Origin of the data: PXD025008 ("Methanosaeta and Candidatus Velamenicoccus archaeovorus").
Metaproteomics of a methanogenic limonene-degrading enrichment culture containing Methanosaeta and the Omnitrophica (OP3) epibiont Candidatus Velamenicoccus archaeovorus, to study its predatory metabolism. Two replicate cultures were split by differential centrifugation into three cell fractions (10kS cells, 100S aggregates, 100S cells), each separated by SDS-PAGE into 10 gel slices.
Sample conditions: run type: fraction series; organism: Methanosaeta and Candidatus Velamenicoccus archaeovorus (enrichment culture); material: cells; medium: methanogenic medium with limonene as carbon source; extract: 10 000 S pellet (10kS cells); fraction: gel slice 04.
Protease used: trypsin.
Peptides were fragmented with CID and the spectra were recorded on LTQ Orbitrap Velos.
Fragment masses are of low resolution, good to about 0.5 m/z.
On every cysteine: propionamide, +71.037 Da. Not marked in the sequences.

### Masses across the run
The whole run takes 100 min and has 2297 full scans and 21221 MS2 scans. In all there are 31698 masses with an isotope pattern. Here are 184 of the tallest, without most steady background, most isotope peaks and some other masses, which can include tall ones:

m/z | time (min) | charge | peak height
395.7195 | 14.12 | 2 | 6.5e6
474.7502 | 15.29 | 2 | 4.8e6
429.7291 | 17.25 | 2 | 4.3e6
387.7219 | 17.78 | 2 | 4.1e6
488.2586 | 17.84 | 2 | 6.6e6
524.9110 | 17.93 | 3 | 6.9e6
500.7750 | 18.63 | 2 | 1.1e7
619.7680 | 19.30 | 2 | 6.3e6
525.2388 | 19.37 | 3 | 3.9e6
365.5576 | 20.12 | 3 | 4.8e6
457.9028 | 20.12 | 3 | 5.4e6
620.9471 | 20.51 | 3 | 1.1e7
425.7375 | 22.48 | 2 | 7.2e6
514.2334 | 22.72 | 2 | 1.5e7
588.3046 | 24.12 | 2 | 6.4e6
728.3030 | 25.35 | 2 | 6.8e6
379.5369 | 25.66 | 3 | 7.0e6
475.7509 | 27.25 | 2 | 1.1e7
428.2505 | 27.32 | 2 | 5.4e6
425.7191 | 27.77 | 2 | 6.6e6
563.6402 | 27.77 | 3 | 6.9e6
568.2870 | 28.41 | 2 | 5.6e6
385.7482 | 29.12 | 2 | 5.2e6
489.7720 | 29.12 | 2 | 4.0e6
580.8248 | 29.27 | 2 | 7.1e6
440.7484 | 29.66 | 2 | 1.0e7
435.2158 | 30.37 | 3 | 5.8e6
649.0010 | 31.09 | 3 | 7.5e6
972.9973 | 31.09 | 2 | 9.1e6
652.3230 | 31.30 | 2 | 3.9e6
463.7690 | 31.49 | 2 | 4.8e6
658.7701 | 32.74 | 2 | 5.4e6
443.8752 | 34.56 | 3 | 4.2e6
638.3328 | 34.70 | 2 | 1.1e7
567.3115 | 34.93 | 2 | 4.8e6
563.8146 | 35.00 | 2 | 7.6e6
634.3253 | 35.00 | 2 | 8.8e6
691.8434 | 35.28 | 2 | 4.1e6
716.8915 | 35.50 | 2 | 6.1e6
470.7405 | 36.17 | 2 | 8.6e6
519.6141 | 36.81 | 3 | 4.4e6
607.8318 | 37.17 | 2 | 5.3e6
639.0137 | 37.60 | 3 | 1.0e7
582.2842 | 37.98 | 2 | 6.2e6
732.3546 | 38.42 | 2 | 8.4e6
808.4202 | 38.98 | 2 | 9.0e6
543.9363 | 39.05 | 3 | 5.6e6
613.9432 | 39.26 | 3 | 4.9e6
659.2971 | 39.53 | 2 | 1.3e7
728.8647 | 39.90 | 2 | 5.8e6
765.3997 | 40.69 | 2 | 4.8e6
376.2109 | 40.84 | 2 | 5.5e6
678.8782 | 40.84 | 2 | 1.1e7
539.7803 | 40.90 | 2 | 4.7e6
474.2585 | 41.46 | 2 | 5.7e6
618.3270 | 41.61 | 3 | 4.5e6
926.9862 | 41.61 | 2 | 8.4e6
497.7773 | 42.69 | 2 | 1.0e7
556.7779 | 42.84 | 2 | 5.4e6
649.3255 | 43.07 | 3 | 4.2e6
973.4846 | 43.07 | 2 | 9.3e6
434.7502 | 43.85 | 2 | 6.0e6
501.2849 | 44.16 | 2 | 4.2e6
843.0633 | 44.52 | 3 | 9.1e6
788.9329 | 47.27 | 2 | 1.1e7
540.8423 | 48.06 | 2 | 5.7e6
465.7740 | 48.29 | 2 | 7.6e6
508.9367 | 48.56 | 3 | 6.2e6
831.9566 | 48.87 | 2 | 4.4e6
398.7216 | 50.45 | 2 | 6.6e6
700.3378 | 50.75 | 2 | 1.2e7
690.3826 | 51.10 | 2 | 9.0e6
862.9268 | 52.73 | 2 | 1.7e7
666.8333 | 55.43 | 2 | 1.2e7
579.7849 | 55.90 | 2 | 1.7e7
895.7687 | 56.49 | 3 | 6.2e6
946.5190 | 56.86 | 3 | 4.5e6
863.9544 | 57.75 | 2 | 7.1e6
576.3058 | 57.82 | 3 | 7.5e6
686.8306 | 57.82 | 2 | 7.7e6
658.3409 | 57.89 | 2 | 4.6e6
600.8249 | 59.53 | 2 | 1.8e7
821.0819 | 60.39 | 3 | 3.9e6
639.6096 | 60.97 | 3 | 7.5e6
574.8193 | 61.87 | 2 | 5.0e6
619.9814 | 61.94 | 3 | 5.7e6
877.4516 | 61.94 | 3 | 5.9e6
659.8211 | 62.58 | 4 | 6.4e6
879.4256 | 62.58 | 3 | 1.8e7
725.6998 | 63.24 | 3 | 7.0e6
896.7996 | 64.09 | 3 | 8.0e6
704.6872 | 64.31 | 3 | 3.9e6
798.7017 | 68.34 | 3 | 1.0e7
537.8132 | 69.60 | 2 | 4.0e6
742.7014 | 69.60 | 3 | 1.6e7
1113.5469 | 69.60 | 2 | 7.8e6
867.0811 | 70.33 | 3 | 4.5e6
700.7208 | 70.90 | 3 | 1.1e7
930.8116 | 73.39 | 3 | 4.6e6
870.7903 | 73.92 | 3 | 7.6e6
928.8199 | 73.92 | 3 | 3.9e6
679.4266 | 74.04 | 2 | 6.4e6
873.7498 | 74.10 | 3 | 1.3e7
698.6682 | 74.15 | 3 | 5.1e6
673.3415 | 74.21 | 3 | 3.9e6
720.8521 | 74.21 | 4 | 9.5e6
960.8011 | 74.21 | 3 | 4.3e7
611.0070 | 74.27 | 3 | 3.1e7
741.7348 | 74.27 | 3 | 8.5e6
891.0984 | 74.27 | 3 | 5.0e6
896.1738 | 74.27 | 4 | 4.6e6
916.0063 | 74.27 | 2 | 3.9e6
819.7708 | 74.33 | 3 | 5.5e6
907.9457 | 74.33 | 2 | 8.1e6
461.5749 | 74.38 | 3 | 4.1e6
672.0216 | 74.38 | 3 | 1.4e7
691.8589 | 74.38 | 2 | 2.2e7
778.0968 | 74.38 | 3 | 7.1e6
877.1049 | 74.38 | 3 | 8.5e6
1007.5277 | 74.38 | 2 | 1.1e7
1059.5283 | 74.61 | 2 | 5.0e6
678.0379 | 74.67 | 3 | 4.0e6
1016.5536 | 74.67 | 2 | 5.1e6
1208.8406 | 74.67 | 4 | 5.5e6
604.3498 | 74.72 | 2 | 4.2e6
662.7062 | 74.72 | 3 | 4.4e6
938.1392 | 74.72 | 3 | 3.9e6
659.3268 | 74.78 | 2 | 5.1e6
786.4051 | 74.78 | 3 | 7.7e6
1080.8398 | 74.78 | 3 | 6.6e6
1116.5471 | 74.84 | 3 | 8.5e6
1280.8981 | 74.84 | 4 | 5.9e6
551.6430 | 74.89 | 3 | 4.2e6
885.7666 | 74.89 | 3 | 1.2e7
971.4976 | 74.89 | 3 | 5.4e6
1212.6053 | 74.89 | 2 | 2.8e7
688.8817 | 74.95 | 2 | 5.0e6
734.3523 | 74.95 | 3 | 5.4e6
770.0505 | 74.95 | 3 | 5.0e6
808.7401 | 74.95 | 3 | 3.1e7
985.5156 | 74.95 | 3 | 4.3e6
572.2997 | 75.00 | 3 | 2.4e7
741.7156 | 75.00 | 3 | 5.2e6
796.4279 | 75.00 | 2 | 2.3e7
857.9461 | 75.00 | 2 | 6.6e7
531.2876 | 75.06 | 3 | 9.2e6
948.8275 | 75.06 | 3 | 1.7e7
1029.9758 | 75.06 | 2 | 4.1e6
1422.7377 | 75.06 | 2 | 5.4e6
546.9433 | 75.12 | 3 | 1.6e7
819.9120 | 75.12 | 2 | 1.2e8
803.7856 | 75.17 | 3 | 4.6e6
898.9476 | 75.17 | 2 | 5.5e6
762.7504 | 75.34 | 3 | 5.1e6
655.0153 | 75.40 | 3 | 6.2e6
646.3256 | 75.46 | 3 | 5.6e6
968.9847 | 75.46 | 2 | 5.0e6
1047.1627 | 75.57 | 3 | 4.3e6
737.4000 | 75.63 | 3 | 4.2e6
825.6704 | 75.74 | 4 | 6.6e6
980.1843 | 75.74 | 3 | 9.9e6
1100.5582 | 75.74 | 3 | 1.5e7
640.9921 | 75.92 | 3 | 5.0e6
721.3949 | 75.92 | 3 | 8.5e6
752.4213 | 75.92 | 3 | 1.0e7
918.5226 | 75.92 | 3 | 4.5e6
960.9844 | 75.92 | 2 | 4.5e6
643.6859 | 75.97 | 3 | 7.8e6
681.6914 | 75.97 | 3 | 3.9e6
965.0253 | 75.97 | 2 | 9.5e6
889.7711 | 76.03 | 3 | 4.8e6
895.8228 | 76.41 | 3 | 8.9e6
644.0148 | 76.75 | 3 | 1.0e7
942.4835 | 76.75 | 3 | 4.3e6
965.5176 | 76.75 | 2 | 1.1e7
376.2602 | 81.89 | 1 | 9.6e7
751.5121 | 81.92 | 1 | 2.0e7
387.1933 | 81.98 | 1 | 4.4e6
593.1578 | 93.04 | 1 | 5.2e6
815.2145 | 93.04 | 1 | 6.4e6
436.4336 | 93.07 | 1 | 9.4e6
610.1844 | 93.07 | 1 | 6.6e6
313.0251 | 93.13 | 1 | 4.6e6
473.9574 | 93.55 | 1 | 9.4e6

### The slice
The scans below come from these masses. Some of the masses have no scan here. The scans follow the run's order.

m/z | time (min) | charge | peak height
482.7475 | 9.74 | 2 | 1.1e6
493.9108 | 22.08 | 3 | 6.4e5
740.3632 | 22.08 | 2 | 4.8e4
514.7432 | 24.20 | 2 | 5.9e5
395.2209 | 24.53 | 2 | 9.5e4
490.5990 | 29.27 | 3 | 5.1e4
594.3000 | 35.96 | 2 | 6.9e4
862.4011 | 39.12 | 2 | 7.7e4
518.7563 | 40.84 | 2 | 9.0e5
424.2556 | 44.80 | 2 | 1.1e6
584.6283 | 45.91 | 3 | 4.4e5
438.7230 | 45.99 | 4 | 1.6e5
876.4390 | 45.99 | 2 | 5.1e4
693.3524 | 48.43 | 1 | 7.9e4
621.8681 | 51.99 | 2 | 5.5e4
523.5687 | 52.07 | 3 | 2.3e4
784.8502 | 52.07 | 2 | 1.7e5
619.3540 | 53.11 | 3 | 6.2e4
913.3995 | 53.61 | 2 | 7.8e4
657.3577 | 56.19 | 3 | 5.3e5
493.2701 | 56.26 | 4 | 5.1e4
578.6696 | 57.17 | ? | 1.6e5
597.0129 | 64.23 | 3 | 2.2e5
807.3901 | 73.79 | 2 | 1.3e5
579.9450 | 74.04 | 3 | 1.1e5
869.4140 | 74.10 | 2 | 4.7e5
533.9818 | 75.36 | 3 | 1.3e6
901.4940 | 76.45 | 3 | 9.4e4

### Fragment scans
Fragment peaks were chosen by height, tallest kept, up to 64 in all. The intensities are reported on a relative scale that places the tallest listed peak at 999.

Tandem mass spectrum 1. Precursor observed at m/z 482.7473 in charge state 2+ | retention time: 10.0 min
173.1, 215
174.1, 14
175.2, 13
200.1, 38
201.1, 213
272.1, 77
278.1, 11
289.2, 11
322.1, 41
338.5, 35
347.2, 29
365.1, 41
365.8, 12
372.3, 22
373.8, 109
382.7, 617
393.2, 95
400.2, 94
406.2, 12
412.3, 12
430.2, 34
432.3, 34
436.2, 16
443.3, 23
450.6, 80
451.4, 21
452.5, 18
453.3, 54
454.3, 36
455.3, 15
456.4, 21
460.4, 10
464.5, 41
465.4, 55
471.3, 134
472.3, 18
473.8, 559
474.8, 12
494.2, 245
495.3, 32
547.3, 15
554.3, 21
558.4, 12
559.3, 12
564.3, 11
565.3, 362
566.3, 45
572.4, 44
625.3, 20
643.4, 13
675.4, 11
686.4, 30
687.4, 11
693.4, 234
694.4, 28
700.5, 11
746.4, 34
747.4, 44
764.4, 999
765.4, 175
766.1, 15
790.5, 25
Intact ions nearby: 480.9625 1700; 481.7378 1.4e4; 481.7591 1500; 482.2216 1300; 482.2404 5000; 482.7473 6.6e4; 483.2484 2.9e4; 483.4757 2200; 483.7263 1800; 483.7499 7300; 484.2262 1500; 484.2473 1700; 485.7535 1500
Candidate: TVAQATAM[Oxidation]R
Certainty: 0.99
Fragment matches:
764.4 y7
382.7 y7 2+
473.8 p-H2O 2+
565.3 y5
494.2 y4
693.4 y6
173.1 a2
201.1 b2
765.4 y7 iso1
471.3 b5
373.8 y7-H2O 2+
393.2 y3
400.2 b4
272.1 b3
453.3 b5-H2O
566.3 y5 iso1
747.4 y7-NH3
572.4 b6
322.1 y2
432.3 y8 2+
746.4 y7-H2O
495.3 y4 iso1
347.2 y6 2+
694.4 y6 iso1
790.5 b8
443.3 a5
372.3 a4
554.3 b6-H2O
625.3 b7-H2O
472.3 b5 iso1

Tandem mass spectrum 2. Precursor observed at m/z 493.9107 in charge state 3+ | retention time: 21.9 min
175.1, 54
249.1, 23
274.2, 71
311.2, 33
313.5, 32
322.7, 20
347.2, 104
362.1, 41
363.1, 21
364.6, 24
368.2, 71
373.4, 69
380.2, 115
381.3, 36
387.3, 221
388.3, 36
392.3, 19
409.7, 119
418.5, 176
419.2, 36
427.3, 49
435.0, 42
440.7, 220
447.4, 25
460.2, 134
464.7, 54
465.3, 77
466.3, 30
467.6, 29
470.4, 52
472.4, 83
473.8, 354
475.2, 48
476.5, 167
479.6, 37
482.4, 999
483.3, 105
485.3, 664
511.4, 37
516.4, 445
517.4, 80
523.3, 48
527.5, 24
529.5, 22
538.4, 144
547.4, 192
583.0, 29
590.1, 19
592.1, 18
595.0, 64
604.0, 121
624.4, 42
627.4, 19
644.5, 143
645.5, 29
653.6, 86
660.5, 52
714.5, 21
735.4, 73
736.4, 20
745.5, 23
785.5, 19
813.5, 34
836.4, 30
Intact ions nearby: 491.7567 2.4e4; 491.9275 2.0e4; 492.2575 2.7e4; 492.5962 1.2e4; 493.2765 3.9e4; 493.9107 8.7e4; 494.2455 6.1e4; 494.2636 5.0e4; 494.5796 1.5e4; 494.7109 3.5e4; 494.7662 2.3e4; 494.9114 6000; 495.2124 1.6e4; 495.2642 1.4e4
Candidate: AAHEGGPDTQELVR
Certainty: 0.99
Fragment matches:
516.4 y4
473.8 b10-H2O 2+
387.3 y3
547.4 b11 2+
418.5 b9 2+
538.4 b11-H2O 2+
644.5 y5
604.0 b12 2+
409.7 b9-H2O 2+
653.6 b13 2+
517.4 y4 iso1
735.4 b8
274.2 y2
368.2 b8 2+
175.1 y1
523.3 b6
388.3 y3 iso1
836.4 b9
645.5 y5 iso1
745.5 y6
736.4 b8 iso1

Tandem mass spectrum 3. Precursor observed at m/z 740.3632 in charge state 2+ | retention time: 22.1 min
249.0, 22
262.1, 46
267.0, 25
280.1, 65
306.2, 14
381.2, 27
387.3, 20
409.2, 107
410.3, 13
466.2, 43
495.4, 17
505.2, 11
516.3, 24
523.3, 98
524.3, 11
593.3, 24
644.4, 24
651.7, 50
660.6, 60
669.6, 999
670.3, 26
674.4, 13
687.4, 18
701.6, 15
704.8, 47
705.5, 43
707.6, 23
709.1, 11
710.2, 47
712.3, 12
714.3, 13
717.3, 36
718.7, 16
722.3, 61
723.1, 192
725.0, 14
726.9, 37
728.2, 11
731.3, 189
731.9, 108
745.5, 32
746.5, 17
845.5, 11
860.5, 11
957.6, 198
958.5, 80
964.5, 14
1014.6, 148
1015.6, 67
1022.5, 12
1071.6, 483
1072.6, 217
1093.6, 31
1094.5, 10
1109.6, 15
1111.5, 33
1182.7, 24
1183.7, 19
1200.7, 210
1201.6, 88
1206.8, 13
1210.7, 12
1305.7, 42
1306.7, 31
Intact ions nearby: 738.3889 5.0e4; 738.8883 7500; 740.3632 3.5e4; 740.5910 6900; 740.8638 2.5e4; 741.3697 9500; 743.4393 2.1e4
Same neutral mass as scan 2, at another charge and at about the same time. Recurring here: scan 2's b6, y3, y4, y5 and y6.
Candidate: AAHEGGPDTQELVR
Certainty: 0.99
Fragment matches:
669.6 y12 2+
1071.6 y10
1072.6 y10 iso1
1200.7 y11
957.6 y8
731.3 p-H2O 2+
1014.6 y9
409.2 b4
523.3 b6
1201.6 y11 iso1
958.5 y8 iso1
1015.6 y9 iso1
280.1 b3
262.1 b3-H2O
466.2 b5
1305.7 b13
717.3 b8-H2O
745.5 y6
1306.7 b13 iso1
1093.6 b11
381.2 a4
644.4 y5
1182.7 y11-H2O
516.3 y4
387.3 y3
746.5 y6 iso1
964.5 b10
410.3 b4 iso1
524.3 b6 iso1
1094.5 b11 iso1

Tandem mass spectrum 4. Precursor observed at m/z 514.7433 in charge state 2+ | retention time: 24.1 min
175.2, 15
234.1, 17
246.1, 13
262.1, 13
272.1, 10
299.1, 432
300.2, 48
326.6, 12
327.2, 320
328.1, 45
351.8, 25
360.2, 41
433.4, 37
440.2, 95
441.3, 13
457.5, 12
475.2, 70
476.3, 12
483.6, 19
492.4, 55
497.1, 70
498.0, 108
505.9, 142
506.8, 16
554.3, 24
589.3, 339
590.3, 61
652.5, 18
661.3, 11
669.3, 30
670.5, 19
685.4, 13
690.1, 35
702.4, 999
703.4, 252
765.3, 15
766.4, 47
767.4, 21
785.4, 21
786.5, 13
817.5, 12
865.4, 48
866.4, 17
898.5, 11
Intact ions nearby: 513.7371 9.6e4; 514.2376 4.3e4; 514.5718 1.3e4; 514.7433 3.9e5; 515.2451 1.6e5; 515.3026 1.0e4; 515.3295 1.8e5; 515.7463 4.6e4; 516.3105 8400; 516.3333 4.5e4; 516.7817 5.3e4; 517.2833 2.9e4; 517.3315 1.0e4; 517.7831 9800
Candidate: YYLNDNAR
Certainty: 0.99
Fragment matches:
702.4 y6
299.1 a2
589.3 y5
327.2 b2
703.4 y6 iso1
505.9 p-H2O 2+
440.2 b3
475.2 y4
590.3 y5 iso1
865.4 y7
766.4 b6-NH3
360.2 y3
433.4 y7 2+
669.3 b5
351.8 y6 2+
554.3 b4
767.4 b6-NH3 iso1
866.4 y7 iso1
441.3 b3 iso1
246.1 y2
476.3 y4 iso1

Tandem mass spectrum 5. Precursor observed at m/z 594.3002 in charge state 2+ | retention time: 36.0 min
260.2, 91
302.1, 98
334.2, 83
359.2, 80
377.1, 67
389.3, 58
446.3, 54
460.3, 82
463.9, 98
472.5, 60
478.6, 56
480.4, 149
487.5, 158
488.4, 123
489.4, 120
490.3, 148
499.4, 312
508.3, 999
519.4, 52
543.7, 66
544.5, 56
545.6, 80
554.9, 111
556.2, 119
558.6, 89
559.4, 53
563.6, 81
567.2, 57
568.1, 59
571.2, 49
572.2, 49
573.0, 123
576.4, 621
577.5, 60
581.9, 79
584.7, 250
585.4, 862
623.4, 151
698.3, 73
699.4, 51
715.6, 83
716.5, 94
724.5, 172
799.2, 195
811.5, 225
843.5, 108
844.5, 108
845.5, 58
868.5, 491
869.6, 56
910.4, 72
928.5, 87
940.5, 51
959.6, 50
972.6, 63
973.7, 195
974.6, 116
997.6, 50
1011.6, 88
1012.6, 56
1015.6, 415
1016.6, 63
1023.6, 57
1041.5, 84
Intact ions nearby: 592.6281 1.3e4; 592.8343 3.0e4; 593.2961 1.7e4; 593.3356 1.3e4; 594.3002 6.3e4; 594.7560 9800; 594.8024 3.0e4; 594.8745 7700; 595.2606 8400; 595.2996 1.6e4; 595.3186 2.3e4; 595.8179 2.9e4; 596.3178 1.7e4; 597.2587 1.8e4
Candidate: ATFGSTYAEIK
Certainty: 0.99
Fragment matches:
508.3 y9 2+
585.4 p-H2O 2+
868.5 y8
1015.6 y9
499.4 y9-H2O 2+
811.5 y7
724.5 y6
623.4 y5
302.1 b3-H2O
260.2 y2
928.5 b9
1041.5 b10
460.3 y4
359.2 b4-H2O
910.4 b9-H2O
377.1 b4
1016.6 y9 iso1
389.3 y3
1023.6 b10-H2O
869.6 y8 iso1
446.3 b5-H2O
997.6 y9-H2O

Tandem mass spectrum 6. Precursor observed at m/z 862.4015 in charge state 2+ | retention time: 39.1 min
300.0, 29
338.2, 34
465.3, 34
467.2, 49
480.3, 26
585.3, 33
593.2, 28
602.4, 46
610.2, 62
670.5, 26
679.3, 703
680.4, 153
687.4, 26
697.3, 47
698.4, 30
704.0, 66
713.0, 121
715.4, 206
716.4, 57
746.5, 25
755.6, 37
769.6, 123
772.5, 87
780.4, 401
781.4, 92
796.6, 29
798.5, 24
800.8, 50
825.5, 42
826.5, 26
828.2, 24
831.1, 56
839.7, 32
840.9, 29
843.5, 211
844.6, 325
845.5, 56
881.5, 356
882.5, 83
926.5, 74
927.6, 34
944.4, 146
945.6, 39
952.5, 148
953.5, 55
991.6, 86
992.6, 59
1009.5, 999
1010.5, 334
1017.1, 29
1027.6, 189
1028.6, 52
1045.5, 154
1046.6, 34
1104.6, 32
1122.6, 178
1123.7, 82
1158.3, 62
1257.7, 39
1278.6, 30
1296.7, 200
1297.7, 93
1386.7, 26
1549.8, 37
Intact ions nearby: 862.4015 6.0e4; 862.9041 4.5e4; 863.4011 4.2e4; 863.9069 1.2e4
Candidate: GEIQCIGATTPDEYR
Certainty: 0.99
Fragment matches:
1009.5 y9
679.3 y5
780.4 y6
881.5 y7
1010.5 y9 iso1
843.5 b8
715.4 b6
1296.7 y11
1027.6 b10-H2O
1122.6 y10
1045.5 b10
680.4 y5 iso1
952.5 y8
944.4 b9
769.6 y13 2+
713.0 y12 2+
1297.7 y11 iso1
781.4 y6 iso1
772.5 b7
991.6 y9-H2O
882.5 y7 iso1
1123.7 y10 iso1
926.5 b9-H2O
992.6 y9-H2O iso1
716.4 b6 iso1
953.5 y8 iso1
467.2 y3
697.3 b6-H2O
602.4 b5
825.5 b8-H2O
1257.7 b12
945.6 b9 iso1
1549.8 b14
927.6 b9-H2O iso1
338.2 y2
1046.6 b10 iso1
585.3 b5-NH3
1104.6 y10-H2O
1278.6 y11-H2O
1386.7 b13
687.4 a6

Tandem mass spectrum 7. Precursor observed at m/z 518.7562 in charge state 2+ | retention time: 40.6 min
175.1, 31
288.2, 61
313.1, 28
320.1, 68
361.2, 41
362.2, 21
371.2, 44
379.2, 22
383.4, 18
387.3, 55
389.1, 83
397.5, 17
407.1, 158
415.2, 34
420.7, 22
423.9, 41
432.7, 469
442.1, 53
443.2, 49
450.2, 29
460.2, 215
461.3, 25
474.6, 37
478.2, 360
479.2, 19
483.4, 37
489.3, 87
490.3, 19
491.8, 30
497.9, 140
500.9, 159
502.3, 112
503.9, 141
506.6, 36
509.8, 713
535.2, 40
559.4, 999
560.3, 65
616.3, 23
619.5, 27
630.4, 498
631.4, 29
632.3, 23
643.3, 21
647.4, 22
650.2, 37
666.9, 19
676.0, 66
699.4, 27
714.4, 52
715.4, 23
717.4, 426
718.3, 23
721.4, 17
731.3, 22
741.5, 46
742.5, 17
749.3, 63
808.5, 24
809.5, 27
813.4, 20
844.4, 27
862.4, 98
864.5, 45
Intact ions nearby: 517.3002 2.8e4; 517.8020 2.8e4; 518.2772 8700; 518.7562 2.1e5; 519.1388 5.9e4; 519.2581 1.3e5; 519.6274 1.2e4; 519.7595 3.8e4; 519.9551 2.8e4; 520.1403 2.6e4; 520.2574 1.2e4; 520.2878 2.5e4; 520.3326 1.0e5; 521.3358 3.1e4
Candidate: GDFSAGDVLR
Certainty: 0.99
Fragment matches:
559.4 y5
509.8 p-H2O 2+
630.4 y6
432.7 y8 2+
717.4 y7
478.2 b5
460.2 b5-H2O
407.1 b4
502.3 y4
862.4 b9
389.1 b4-H2O
320.1 b3
560.3 y5 iso1
749.3 b8
288.2 y2
387.3 y3
864.5 y8
535.2 b6
650.2 b7
175.1 y1
450.2 a5
631.4 y6 iso1
844.4 b9-H2O
699.4 y7-H2O
461.3 b5-H2O iso1
718.3 y7 iso1
379.2 a4
731.3 b8-H2O
479.2 b5 iso1

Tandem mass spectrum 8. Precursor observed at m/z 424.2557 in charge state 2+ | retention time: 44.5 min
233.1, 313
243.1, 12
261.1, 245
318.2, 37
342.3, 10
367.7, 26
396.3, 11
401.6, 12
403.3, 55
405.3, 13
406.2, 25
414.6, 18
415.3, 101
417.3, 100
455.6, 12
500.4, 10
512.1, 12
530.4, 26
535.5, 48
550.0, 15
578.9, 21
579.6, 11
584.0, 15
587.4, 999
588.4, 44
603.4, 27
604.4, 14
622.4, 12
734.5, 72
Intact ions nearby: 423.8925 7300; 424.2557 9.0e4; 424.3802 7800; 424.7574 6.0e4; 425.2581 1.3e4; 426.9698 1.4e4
Candidate: LFGIGNVK
Certainty: 0.99
Fragment matches:
587.4 y6
233.1 a2
261.1 b2
415.3 p-H2O 2+
417.3 y4
734.5 y7
403.3 a4
588.4 y6 iso1
318.2 b3
367.7 y7 2+
530.4 y5

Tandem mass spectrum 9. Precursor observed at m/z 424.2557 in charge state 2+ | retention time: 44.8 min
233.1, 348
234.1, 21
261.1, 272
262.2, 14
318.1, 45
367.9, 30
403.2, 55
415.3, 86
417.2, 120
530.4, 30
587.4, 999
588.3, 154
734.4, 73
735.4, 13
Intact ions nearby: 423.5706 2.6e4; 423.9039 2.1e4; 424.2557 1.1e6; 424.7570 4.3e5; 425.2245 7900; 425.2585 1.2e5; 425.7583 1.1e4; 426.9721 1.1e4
Same precursor as scan 8 and at about the same time. Shared peaks include that scan's b2, b3, y4, y5, y6, y7 and y7 2+.
Candidate: LFGIGNVK
Certainty: 0.99
Fragment matches:
587.4 y6
233.1 a2
261.1 b2
588.3 y6 iso1
417.2 y4
415.3 p-H2O 2+
734.4 y7
403.2 a4
318.1 b3
367.9 y7 2+
530.4 y5
735.4 y7 iso1

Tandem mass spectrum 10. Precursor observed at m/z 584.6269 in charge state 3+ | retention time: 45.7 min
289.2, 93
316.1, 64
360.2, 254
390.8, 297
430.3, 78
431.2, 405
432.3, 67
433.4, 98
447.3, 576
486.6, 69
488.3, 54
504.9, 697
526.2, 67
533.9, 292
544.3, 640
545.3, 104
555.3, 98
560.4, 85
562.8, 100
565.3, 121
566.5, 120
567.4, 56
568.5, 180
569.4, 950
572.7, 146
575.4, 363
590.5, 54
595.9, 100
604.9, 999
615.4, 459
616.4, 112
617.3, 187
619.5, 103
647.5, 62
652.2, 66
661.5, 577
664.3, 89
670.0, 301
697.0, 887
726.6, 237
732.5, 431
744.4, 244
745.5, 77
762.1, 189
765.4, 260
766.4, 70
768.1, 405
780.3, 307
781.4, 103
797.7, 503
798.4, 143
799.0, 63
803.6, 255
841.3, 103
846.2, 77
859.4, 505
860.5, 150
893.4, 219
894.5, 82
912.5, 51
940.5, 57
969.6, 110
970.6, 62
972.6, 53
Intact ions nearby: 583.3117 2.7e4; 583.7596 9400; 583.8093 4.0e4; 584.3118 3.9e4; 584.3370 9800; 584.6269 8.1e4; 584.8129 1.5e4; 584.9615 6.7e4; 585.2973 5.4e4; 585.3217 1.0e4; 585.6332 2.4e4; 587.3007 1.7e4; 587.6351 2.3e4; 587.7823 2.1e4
Candidate: HHNVEYLDEAIAAAAK
Certainty: 0.99
Fragment matches:
604.9 b10 2+
569.4 b9 2+
697.0 b12 2+
504.9 b8 2+
544.3 y6
661.5 b11 2+
447.3 b7 2+
859.4 y9
615.4 y7
732.5 b13 2+
768.1 b14 2+
431.2 y5
780.3 b6
390.8 b6 2+
803.6 b15 2+
360.2 y4
744.4 y8
893.4 b7
617.3 b5
568.5 y11 2+
860.5 y9 iso1
616.4 y7 iso1
545.3 y6 iso1
781.4 b6 iso1
595.9 b10-H2O 2+
289.2 y3
560.4 b9-H2O 2+
894.5 b7 iso1
430.3 y9 2+
745.5 y8 iso1
432.3 y5 iso1
799.0 y15-H2O 2+
488.3 b4
972.6 y10

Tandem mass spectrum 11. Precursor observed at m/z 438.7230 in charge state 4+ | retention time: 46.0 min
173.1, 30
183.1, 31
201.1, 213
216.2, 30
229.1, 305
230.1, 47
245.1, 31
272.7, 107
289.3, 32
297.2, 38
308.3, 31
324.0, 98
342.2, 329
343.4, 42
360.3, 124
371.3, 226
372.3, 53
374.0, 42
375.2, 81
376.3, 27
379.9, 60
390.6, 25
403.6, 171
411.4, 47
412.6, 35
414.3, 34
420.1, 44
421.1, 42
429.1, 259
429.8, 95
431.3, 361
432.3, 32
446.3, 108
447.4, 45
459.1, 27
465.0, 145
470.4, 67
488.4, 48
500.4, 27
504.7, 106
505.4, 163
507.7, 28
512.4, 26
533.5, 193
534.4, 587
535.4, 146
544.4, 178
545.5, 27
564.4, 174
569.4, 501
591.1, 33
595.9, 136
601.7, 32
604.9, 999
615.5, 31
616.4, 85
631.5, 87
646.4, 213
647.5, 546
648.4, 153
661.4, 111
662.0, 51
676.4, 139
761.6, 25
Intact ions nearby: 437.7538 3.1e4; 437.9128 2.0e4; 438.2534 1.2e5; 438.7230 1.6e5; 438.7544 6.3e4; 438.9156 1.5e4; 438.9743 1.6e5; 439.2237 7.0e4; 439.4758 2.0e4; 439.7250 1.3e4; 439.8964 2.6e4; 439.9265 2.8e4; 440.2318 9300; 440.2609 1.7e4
The same neutral mass as scan 10, in a different charge state and at about the same time. Shared peaks include scan 10's b9 2+, b10 2+, b11 2+, y3, y4, y5, y6 and y7.
Candidate: HHNVEYLDEAIAAAAK
Certainty: 0.99
Fragment matches:
604.9 b10 2+
569.4 b9 2+
431.3 y5
342.2 y4-H2O
371.3 b3-H2O
201.1 y2-NH3
544.4 y6
465.0 b12 3+
595.9 b10-H2O 2+
360.3 y4
661.4 b11 2+
272.7 y6 2+
504.7 b8 2+
372.3 b3-H2O iso1
488.4 b4
432.3 y5 iso1
289.3 y3
615.5 y7
545.5 y6 iso1

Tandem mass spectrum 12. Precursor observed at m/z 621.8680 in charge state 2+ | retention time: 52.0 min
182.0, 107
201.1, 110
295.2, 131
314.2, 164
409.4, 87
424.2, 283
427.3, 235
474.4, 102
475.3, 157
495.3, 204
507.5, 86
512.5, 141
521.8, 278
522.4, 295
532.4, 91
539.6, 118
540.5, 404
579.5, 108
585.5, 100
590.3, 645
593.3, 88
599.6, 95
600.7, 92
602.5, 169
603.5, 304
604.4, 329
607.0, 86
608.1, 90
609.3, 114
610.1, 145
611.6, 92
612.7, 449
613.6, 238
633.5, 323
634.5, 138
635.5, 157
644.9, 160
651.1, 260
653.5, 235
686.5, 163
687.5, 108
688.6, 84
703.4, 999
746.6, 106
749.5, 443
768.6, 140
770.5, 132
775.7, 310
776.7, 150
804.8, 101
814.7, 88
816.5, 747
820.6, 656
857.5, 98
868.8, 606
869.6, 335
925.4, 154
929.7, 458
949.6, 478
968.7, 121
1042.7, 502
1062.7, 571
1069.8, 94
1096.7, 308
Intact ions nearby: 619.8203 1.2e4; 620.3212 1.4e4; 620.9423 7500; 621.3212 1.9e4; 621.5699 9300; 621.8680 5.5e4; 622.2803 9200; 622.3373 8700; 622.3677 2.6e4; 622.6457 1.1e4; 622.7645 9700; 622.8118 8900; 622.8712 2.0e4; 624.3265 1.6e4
Candidate: TVILLIDEAQK
Certainty: 0.99
Fragment matches:
703.4 y6
816.5 y7
590.3 y5
1042.7 y9
929.7 y8
612.7 p-H2O 2+
540.5 b5
1096.7 b10
522.4 b5-H2O
521.8 y9 2+
427.3 b4
653.5 b6
314.2 b3
635.5 b6-H2O
475.3 y4
768.6 b7
968.7 b9
201.1 b2
409.4 b4-H2O

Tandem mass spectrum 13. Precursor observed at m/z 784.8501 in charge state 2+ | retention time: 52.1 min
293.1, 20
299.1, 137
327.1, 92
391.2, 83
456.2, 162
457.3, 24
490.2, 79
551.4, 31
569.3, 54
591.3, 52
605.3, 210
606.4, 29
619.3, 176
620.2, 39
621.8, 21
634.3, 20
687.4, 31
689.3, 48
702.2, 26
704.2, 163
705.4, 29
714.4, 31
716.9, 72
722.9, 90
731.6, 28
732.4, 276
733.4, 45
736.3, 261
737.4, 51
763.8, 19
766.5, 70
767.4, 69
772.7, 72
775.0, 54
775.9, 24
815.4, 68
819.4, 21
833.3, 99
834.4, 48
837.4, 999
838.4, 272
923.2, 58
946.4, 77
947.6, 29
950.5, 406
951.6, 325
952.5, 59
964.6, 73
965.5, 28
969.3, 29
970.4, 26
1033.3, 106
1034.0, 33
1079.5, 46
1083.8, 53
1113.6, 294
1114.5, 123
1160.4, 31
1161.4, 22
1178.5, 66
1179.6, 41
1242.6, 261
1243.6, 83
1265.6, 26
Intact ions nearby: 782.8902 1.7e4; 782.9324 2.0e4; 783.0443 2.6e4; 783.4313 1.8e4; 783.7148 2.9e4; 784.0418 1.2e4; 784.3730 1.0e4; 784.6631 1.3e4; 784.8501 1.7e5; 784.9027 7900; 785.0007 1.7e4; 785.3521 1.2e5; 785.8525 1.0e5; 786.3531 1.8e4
Candidate: YYEYITMDVSER
Certainty: 0.99
Fragment matches:
837.4 y7
950.5 y8
1113.6 y9
732.4 b5
838.4 y7 iso1
736.3 y6
1242.6 y10
605.3 y5
619.3 b4
704.2 a5
456.2 b3
299.1 a2
1114.5 y9 iso1
833.3 b6
327.1 b2
1243.6 y10 iso1
391.2 y3
490.2 y4
946.4 b7-H2O
964.6 b7
815.4 b6-H2O
1178.5 b9
591.3 a4
737.4 y6 iso1
834.4 b6 iso1
1079.5 b8
733.4 b5 iso1
1179.6 b9 iso1
620.2 b4 iso1
1160.4 b9-H2O
714.4 b5-H2O
947.6 b7-H2O iso1
606.4 y5 iso1
965.5 b7 iso1
1265.6 b10
457.3 b3 iso1
1161.4 b9-H2O iso1
819.4 y7-H2O
621.8 y10 2+

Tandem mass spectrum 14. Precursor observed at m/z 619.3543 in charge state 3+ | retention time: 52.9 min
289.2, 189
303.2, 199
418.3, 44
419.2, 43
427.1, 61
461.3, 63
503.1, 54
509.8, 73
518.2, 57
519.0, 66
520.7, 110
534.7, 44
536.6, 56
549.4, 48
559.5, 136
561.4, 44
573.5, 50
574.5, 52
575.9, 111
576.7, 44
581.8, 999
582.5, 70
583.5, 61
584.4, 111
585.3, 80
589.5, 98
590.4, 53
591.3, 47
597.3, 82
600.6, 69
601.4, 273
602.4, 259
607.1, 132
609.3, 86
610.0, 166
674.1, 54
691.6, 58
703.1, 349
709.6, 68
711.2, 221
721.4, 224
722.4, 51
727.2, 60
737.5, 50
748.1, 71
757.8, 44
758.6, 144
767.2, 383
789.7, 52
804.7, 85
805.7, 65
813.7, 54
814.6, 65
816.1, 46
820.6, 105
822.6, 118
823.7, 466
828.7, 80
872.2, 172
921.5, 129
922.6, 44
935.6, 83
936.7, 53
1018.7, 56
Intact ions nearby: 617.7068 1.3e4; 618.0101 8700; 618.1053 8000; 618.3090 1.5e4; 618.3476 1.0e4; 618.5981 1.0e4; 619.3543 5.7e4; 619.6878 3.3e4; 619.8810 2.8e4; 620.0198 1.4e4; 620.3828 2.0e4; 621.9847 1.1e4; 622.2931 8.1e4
Candidate: LPLQGTVLITVTDSDKR
Certainty: 0.99
Fragment matches:
581.8 y16 3+
823.7 y15 2+
767.2 y14 2+
703.1 y13 2+
721.4 y6
711.2 b14-H2O 2+
303.2 y2
872.2 y16 2+
610.0 b12-H2O 2+
559.5 b11-H2O 2+
921.5 y8
822.6 b8
820.6 y7
935.6 b9
709.6 b7
519.0 b10 2+
461.3 y8 2+
1018.7 b10-H2O
936.7 b9 iso1
574.5 y10 2+
722.4 y6 iso1
418.3 y3
922.6 y8 iso1

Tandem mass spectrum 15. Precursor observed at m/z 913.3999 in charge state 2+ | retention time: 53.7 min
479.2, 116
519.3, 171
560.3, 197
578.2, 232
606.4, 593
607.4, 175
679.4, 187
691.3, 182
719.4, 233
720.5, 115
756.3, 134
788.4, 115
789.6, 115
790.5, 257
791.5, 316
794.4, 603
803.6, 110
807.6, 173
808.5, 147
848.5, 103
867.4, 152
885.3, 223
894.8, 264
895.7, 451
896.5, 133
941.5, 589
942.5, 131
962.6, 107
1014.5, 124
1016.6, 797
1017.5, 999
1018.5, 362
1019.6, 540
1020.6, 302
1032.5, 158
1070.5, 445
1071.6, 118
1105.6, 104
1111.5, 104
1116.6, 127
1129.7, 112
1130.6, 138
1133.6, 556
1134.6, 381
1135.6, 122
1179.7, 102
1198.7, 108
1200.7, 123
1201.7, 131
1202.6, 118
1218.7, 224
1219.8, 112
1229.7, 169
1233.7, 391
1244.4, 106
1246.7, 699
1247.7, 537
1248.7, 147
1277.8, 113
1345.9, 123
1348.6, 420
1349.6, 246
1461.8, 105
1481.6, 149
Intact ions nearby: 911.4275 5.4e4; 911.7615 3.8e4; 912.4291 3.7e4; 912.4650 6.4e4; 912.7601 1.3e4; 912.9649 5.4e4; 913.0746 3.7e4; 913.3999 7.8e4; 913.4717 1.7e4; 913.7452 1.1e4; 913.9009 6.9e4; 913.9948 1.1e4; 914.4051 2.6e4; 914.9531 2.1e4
Candidate: GYGSLDYEFDGYNPTK
Certainty: 0.99
Fragment matches:
794.4 y7
941.5 y8
1070.5 y9
1348.6 y11
1233.7 y10
885.3 b8
679.4 y6
1032.5 b9
867.4 b8-H2O
1481.6 b13
756.3 b7
942.5 y8 iso1
1014.5 b9-H2O
1071.6 y9 iso1
803.6 y14 2+
1461.8 y12

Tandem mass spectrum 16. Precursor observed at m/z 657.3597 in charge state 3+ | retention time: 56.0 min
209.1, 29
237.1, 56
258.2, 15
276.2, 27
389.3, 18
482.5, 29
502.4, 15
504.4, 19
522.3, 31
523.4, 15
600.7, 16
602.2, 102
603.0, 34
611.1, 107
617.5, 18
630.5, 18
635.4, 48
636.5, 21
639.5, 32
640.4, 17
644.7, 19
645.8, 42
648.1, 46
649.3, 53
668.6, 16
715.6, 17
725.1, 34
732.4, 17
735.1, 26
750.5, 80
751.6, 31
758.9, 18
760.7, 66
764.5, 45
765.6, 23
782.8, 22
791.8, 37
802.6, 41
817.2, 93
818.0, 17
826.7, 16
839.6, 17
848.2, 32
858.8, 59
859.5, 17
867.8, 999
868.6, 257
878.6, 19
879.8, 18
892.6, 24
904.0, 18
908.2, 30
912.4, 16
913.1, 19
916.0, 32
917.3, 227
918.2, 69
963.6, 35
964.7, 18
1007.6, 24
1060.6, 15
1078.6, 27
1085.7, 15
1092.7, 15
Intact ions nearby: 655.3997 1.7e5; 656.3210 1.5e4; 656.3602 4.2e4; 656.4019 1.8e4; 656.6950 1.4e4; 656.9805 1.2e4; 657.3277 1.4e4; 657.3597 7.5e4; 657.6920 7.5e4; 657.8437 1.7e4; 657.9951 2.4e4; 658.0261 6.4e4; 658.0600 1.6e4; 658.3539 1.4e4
Candidate: HVTLALDQEAKDFLIEK
Certainty: 0.99
Fragment matches:
867.8 y15 2+
917.3 y16 2+
611.1 y10 2+
602.2 y10-H2O 2+ or y10-NH3 2+
817.2 y14 2+
750.5 b7
760.7 y13 2+
237.1 b2
649.3 y5
635.4 b6
764.5 y6
963.6 y8
725.1 y12 2+
848.2 b15 2+
751.6 b7 iso1
522.3 b5
209.1 a2
482.5 y8 2+
276.2 y2
1078.6 b10
735.1 b13 2+
892.6 y7
1007.6 b9
765.6 y6 iso1
636.5 b6 iso1
964.7 y8 iso1

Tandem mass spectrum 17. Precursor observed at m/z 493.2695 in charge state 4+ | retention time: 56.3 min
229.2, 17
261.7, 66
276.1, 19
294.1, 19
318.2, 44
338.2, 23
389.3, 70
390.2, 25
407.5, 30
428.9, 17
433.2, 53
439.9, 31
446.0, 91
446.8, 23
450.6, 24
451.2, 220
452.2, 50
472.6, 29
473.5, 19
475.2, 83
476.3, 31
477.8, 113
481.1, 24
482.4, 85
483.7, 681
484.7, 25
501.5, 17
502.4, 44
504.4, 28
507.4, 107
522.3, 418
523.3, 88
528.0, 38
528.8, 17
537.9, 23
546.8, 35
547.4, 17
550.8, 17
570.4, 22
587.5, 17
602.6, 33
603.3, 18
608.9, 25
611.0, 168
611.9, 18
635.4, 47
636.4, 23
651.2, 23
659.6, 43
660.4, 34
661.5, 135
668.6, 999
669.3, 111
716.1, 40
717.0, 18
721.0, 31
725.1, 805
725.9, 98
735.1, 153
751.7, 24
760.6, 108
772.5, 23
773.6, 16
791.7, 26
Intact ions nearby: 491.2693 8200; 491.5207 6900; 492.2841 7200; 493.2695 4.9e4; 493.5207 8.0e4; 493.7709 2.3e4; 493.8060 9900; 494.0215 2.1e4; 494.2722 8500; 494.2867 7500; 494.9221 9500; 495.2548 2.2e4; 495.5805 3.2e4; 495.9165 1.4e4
The same neutral mass as scan 16, in a different charge state and at about the same time. Recurring here: scan 16's b5, b6, b13 2+, y8 2+, y10 2+, y12 2+ and y13 2+.
Candidate: HVTLALDQEAKDFLIEK
Certainty: 0.99
Fragment matches:
668.6 y11 2+
725.1 y12 2+
483.7 y12 3+
522.3 b5
451.2 b4
611.0 y10 2+
735.1 b13 2+
661.5 b12 2+
760.6 y13 2+
507.4 y13 3+
446.0 y11 3+
523.3 b5 iso1
482.4 y8 2+
389.3 y3
433.2 b4-H2O
452.2 b4 iso1
635.4 b6
318.2 b6 2+
502.4 y4
546.8 y9 2+
390.2 y3 iso1
636.4 b6 iso1
338.2 b3

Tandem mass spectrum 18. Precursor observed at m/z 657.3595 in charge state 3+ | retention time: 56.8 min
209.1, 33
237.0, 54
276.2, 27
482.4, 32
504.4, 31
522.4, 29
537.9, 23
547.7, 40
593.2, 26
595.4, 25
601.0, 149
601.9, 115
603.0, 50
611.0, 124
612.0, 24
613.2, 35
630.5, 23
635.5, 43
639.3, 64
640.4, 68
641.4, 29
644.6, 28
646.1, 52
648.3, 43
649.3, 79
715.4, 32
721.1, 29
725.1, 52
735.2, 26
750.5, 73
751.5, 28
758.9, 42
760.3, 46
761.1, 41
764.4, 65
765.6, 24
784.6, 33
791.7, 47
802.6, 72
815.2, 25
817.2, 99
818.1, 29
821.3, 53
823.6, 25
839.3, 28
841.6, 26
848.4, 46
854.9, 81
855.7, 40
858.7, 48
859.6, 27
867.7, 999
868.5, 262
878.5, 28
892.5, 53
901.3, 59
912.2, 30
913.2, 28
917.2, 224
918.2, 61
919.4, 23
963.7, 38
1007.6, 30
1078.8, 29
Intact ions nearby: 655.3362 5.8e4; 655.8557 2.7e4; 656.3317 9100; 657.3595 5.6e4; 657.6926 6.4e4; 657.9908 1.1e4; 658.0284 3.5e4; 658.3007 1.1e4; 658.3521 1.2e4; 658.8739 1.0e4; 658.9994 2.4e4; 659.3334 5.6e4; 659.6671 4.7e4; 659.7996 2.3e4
The same precursor as scan 16. The peaks in common include scan 16's y5, y6, y7, y8 2+, y10 2+, y14 2+, y15 2+ and y16 2+.
Candidate: HVTLALDQEAKDFLIEK
Certainty: 0.99
Fragment matches:
867.7 y15 2+
917.2 y16 2+
611.0 y10 2+
817.2 y14 2+
649.3 y5
750.5 b7
764.4 y6
237.0 b2
892.5 y7
635.5 b6
209.1 a2
482.4 y8 2+
1007.6 b9
878.5 b8
751.5 b7 iso1
276.2 y2

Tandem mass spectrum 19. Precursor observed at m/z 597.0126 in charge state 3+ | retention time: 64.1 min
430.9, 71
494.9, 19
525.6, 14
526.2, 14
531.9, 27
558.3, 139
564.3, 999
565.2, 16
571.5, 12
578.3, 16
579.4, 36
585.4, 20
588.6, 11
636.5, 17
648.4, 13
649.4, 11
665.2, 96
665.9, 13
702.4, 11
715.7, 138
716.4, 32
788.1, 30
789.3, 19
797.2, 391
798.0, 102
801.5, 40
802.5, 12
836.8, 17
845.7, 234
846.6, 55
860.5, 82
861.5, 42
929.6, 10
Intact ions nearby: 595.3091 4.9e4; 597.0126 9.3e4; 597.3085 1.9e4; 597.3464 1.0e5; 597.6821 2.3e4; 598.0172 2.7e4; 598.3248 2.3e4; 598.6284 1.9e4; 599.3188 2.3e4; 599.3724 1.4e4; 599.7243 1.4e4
Candidate: VPYTGGLLKPDALGFLK
Certainty: 0.99
Fragment matches:
564.3 y16 3+
797.2 y15 2+
845.7 y16 2+
558.3 y16-H2O 3+ or b6-NH3
715.7 y14 2+
665.2 y13 2+
860.5 y8
430.9 y8 2+
861.5 y8 iso1
801.5 b8
788.1 y15-H2O 2+
531.9 y15 3+
802.5 b8 iso1

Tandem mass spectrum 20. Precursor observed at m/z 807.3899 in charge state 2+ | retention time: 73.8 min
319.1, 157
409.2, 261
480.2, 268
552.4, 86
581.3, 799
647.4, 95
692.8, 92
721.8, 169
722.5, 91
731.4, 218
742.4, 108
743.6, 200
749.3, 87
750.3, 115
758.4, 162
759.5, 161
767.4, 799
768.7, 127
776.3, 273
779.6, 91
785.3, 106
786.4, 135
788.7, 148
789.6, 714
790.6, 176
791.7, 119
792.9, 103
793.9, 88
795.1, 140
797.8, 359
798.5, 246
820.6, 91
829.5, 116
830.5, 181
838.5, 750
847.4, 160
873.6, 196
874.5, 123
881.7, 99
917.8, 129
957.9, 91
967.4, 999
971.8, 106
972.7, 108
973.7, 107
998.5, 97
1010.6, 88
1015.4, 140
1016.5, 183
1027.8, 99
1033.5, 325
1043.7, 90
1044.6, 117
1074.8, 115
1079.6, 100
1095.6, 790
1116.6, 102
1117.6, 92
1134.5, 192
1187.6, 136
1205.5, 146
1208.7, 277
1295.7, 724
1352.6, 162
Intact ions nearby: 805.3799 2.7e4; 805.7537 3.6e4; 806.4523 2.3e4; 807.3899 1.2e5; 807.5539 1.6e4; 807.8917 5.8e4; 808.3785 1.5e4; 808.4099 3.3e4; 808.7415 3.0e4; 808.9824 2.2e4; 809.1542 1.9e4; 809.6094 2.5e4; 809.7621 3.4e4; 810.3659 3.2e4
Candidate: NGFSLQEAWTAFSR
Certainty: 0.99
Fragment matches:
967.4 y8
581.3 y5
767.4 y6
1095.6 y9
838.5 y7
1295.7 y11
1033.5 b9
1208.7 y10
776.3 b7
480.2 y4
409.2 y3
798.5 p-H2O 2+
1134.5 b10
1016.5 b9-NH3
758.4 b7-H2O
1352.6 b12
847.4 b8
319.1 b3
1205.5 b11
1187.6 b11-H2O
829.5 b8-H2O
750.3 y13 2+ or y6-NH3
1116.6 b10-H2O
647.4 b6

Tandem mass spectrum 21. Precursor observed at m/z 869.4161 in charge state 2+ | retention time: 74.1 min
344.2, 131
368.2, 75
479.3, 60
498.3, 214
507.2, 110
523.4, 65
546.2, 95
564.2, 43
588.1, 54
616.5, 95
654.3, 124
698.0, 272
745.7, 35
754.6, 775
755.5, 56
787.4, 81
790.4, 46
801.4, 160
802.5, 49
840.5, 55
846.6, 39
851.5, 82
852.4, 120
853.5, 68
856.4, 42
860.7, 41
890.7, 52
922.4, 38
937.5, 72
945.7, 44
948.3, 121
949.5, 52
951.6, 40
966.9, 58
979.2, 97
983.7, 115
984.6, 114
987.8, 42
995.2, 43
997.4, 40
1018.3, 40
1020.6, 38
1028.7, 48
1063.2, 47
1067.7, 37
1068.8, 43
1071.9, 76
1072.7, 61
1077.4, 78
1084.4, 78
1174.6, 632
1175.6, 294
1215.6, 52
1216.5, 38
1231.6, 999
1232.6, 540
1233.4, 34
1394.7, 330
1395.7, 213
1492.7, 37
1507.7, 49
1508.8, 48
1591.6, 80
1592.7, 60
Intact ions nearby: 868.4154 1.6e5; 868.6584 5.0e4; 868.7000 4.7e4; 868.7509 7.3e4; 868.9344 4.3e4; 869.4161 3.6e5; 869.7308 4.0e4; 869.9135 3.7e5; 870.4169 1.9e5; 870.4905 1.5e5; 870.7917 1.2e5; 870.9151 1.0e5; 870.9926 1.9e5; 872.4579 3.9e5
Candidate: TELYGPEFFMNYVK
Certainty: 0.99
Fragment matches:
1231.6 y10
754.6 y12 2+
1174.6 y9
1232.6 y10 iso1
1394.7 y11
1175.6 y9 iso1
698.0 y11 2+
1395.7 y11 iso1
801.4 y6
344.2 b3
654.3 y5
948.3 y7
507.2 b4
546.2 b5-H2O
616.5 y10 2+
1591.6 b13
1077.4 y8
1084.4 b9
937.5 b8
523.4 y4
1592.7 b13 iso1
479.3 a4
1215.6 b10
949.5 y7 iso1
1507.7 y12
802.5 y6 iso1
1508.8 y12 iso1
790.4 b7
564.2 b5
1216.5 b10 iso1
1492.7 b12

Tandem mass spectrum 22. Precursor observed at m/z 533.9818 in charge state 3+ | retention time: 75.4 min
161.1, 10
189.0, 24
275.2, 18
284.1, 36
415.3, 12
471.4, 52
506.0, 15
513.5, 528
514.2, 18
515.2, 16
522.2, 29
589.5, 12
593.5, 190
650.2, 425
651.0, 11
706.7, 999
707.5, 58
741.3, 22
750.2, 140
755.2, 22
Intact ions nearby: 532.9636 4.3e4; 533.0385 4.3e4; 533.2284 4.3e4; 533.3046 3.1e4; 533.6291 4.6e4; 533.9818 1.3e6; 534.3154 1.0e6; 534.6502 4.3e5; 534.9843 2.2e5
Candidate: TSLIEAIAALVQDKK
Certainty: 0.90
Fragment matches:
706.7 y13 2+
650.2 y12 2+
593.5 y11 2+
750.2 y14 2+
471.4 y13 3+
284.1 b3-H2O
189.0 b2
275.2 y2
415.3 b4

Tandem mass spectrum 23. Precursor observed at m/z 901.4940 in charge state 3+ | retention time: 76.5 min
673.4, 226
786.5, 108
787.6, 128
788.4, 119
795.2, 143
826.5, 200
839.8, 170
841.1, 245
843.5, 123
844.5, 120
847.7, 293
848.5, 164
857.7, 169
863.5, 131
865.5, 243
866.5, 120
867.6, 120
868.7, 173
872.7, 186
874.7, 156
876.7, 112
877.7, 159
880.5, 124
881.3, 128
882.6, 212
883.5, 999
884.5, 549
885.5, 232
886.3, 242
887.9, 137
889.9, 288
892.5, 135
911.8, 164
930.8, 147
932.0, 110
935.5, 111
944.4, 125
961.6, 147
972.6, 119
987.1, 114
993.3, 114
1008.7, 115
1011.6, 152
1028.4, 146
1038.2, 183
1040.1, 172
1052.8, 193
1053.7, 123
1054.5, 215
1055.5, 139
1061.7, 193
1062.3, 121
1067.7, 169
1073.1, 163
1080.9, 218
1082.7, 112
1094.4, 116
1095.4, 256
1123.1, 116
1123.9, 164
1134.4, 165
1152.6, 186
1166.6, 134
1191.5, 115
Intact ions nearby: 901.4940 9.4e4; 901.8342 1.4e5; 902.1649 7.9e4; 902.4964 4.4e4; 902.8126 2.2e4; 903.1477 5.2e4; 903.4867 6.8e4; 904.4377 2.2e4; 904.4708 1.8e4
Candidate: none found

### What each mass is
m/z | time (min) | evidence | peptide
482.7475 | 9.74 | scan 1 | TVAQATAM[Oxidation]R
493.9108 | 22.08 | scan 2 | AAHEGGPDTQELVR
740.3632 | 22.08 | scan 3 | AAHEGGPDTQELVR
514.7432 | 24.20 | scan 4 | YYLNDNAR
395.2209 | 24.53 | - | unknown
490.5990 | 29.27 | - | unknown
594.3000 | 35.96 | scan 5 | ATFGSTYAEIK
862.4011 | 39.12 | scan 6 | GEIQCIGATTPDEYR
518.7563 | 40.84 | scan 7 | GDFSAGDVLR
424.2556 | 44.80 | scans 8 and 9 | LFGIGNVK
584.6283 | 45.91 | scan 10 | HHNVEYLDEAIAAAAK
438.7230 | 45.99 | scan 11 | HHNVEYLDEAIAAAAK
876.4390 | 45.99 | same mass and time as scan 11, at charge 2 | HHNVEYLDEAIAAAAK
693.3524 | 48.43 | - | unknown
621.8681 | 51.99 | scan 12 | TVILLIDEAQK
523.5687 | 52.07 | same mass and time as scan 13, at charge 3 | YYEYITMDVSER
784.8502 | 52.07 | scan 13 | YYEYITMDVSER
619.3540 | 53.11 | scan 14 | LPLQGTVLITVTDSDKR
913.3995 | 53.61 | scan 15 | GYGSLDYEFDGYNPTK
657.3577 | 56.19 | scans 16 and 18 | HVTLALDQEAKDFLIEK
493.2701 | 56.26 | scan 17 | HVTLALDQEAKDFLIEK
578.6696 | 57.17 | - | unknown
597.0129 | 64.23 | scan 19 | VPYTGGLLKPDALGFLK
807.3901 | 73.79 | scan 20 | NGFSLQEAWTAFSR
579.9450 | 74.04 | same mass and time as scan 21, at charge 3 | TELYGPEFFMNYVK
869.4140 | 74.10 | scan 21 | TELYGPEFFMNYVK
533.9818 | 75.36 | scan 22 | TSLIEAIAALVQDKK
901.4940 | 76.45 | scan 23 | unknown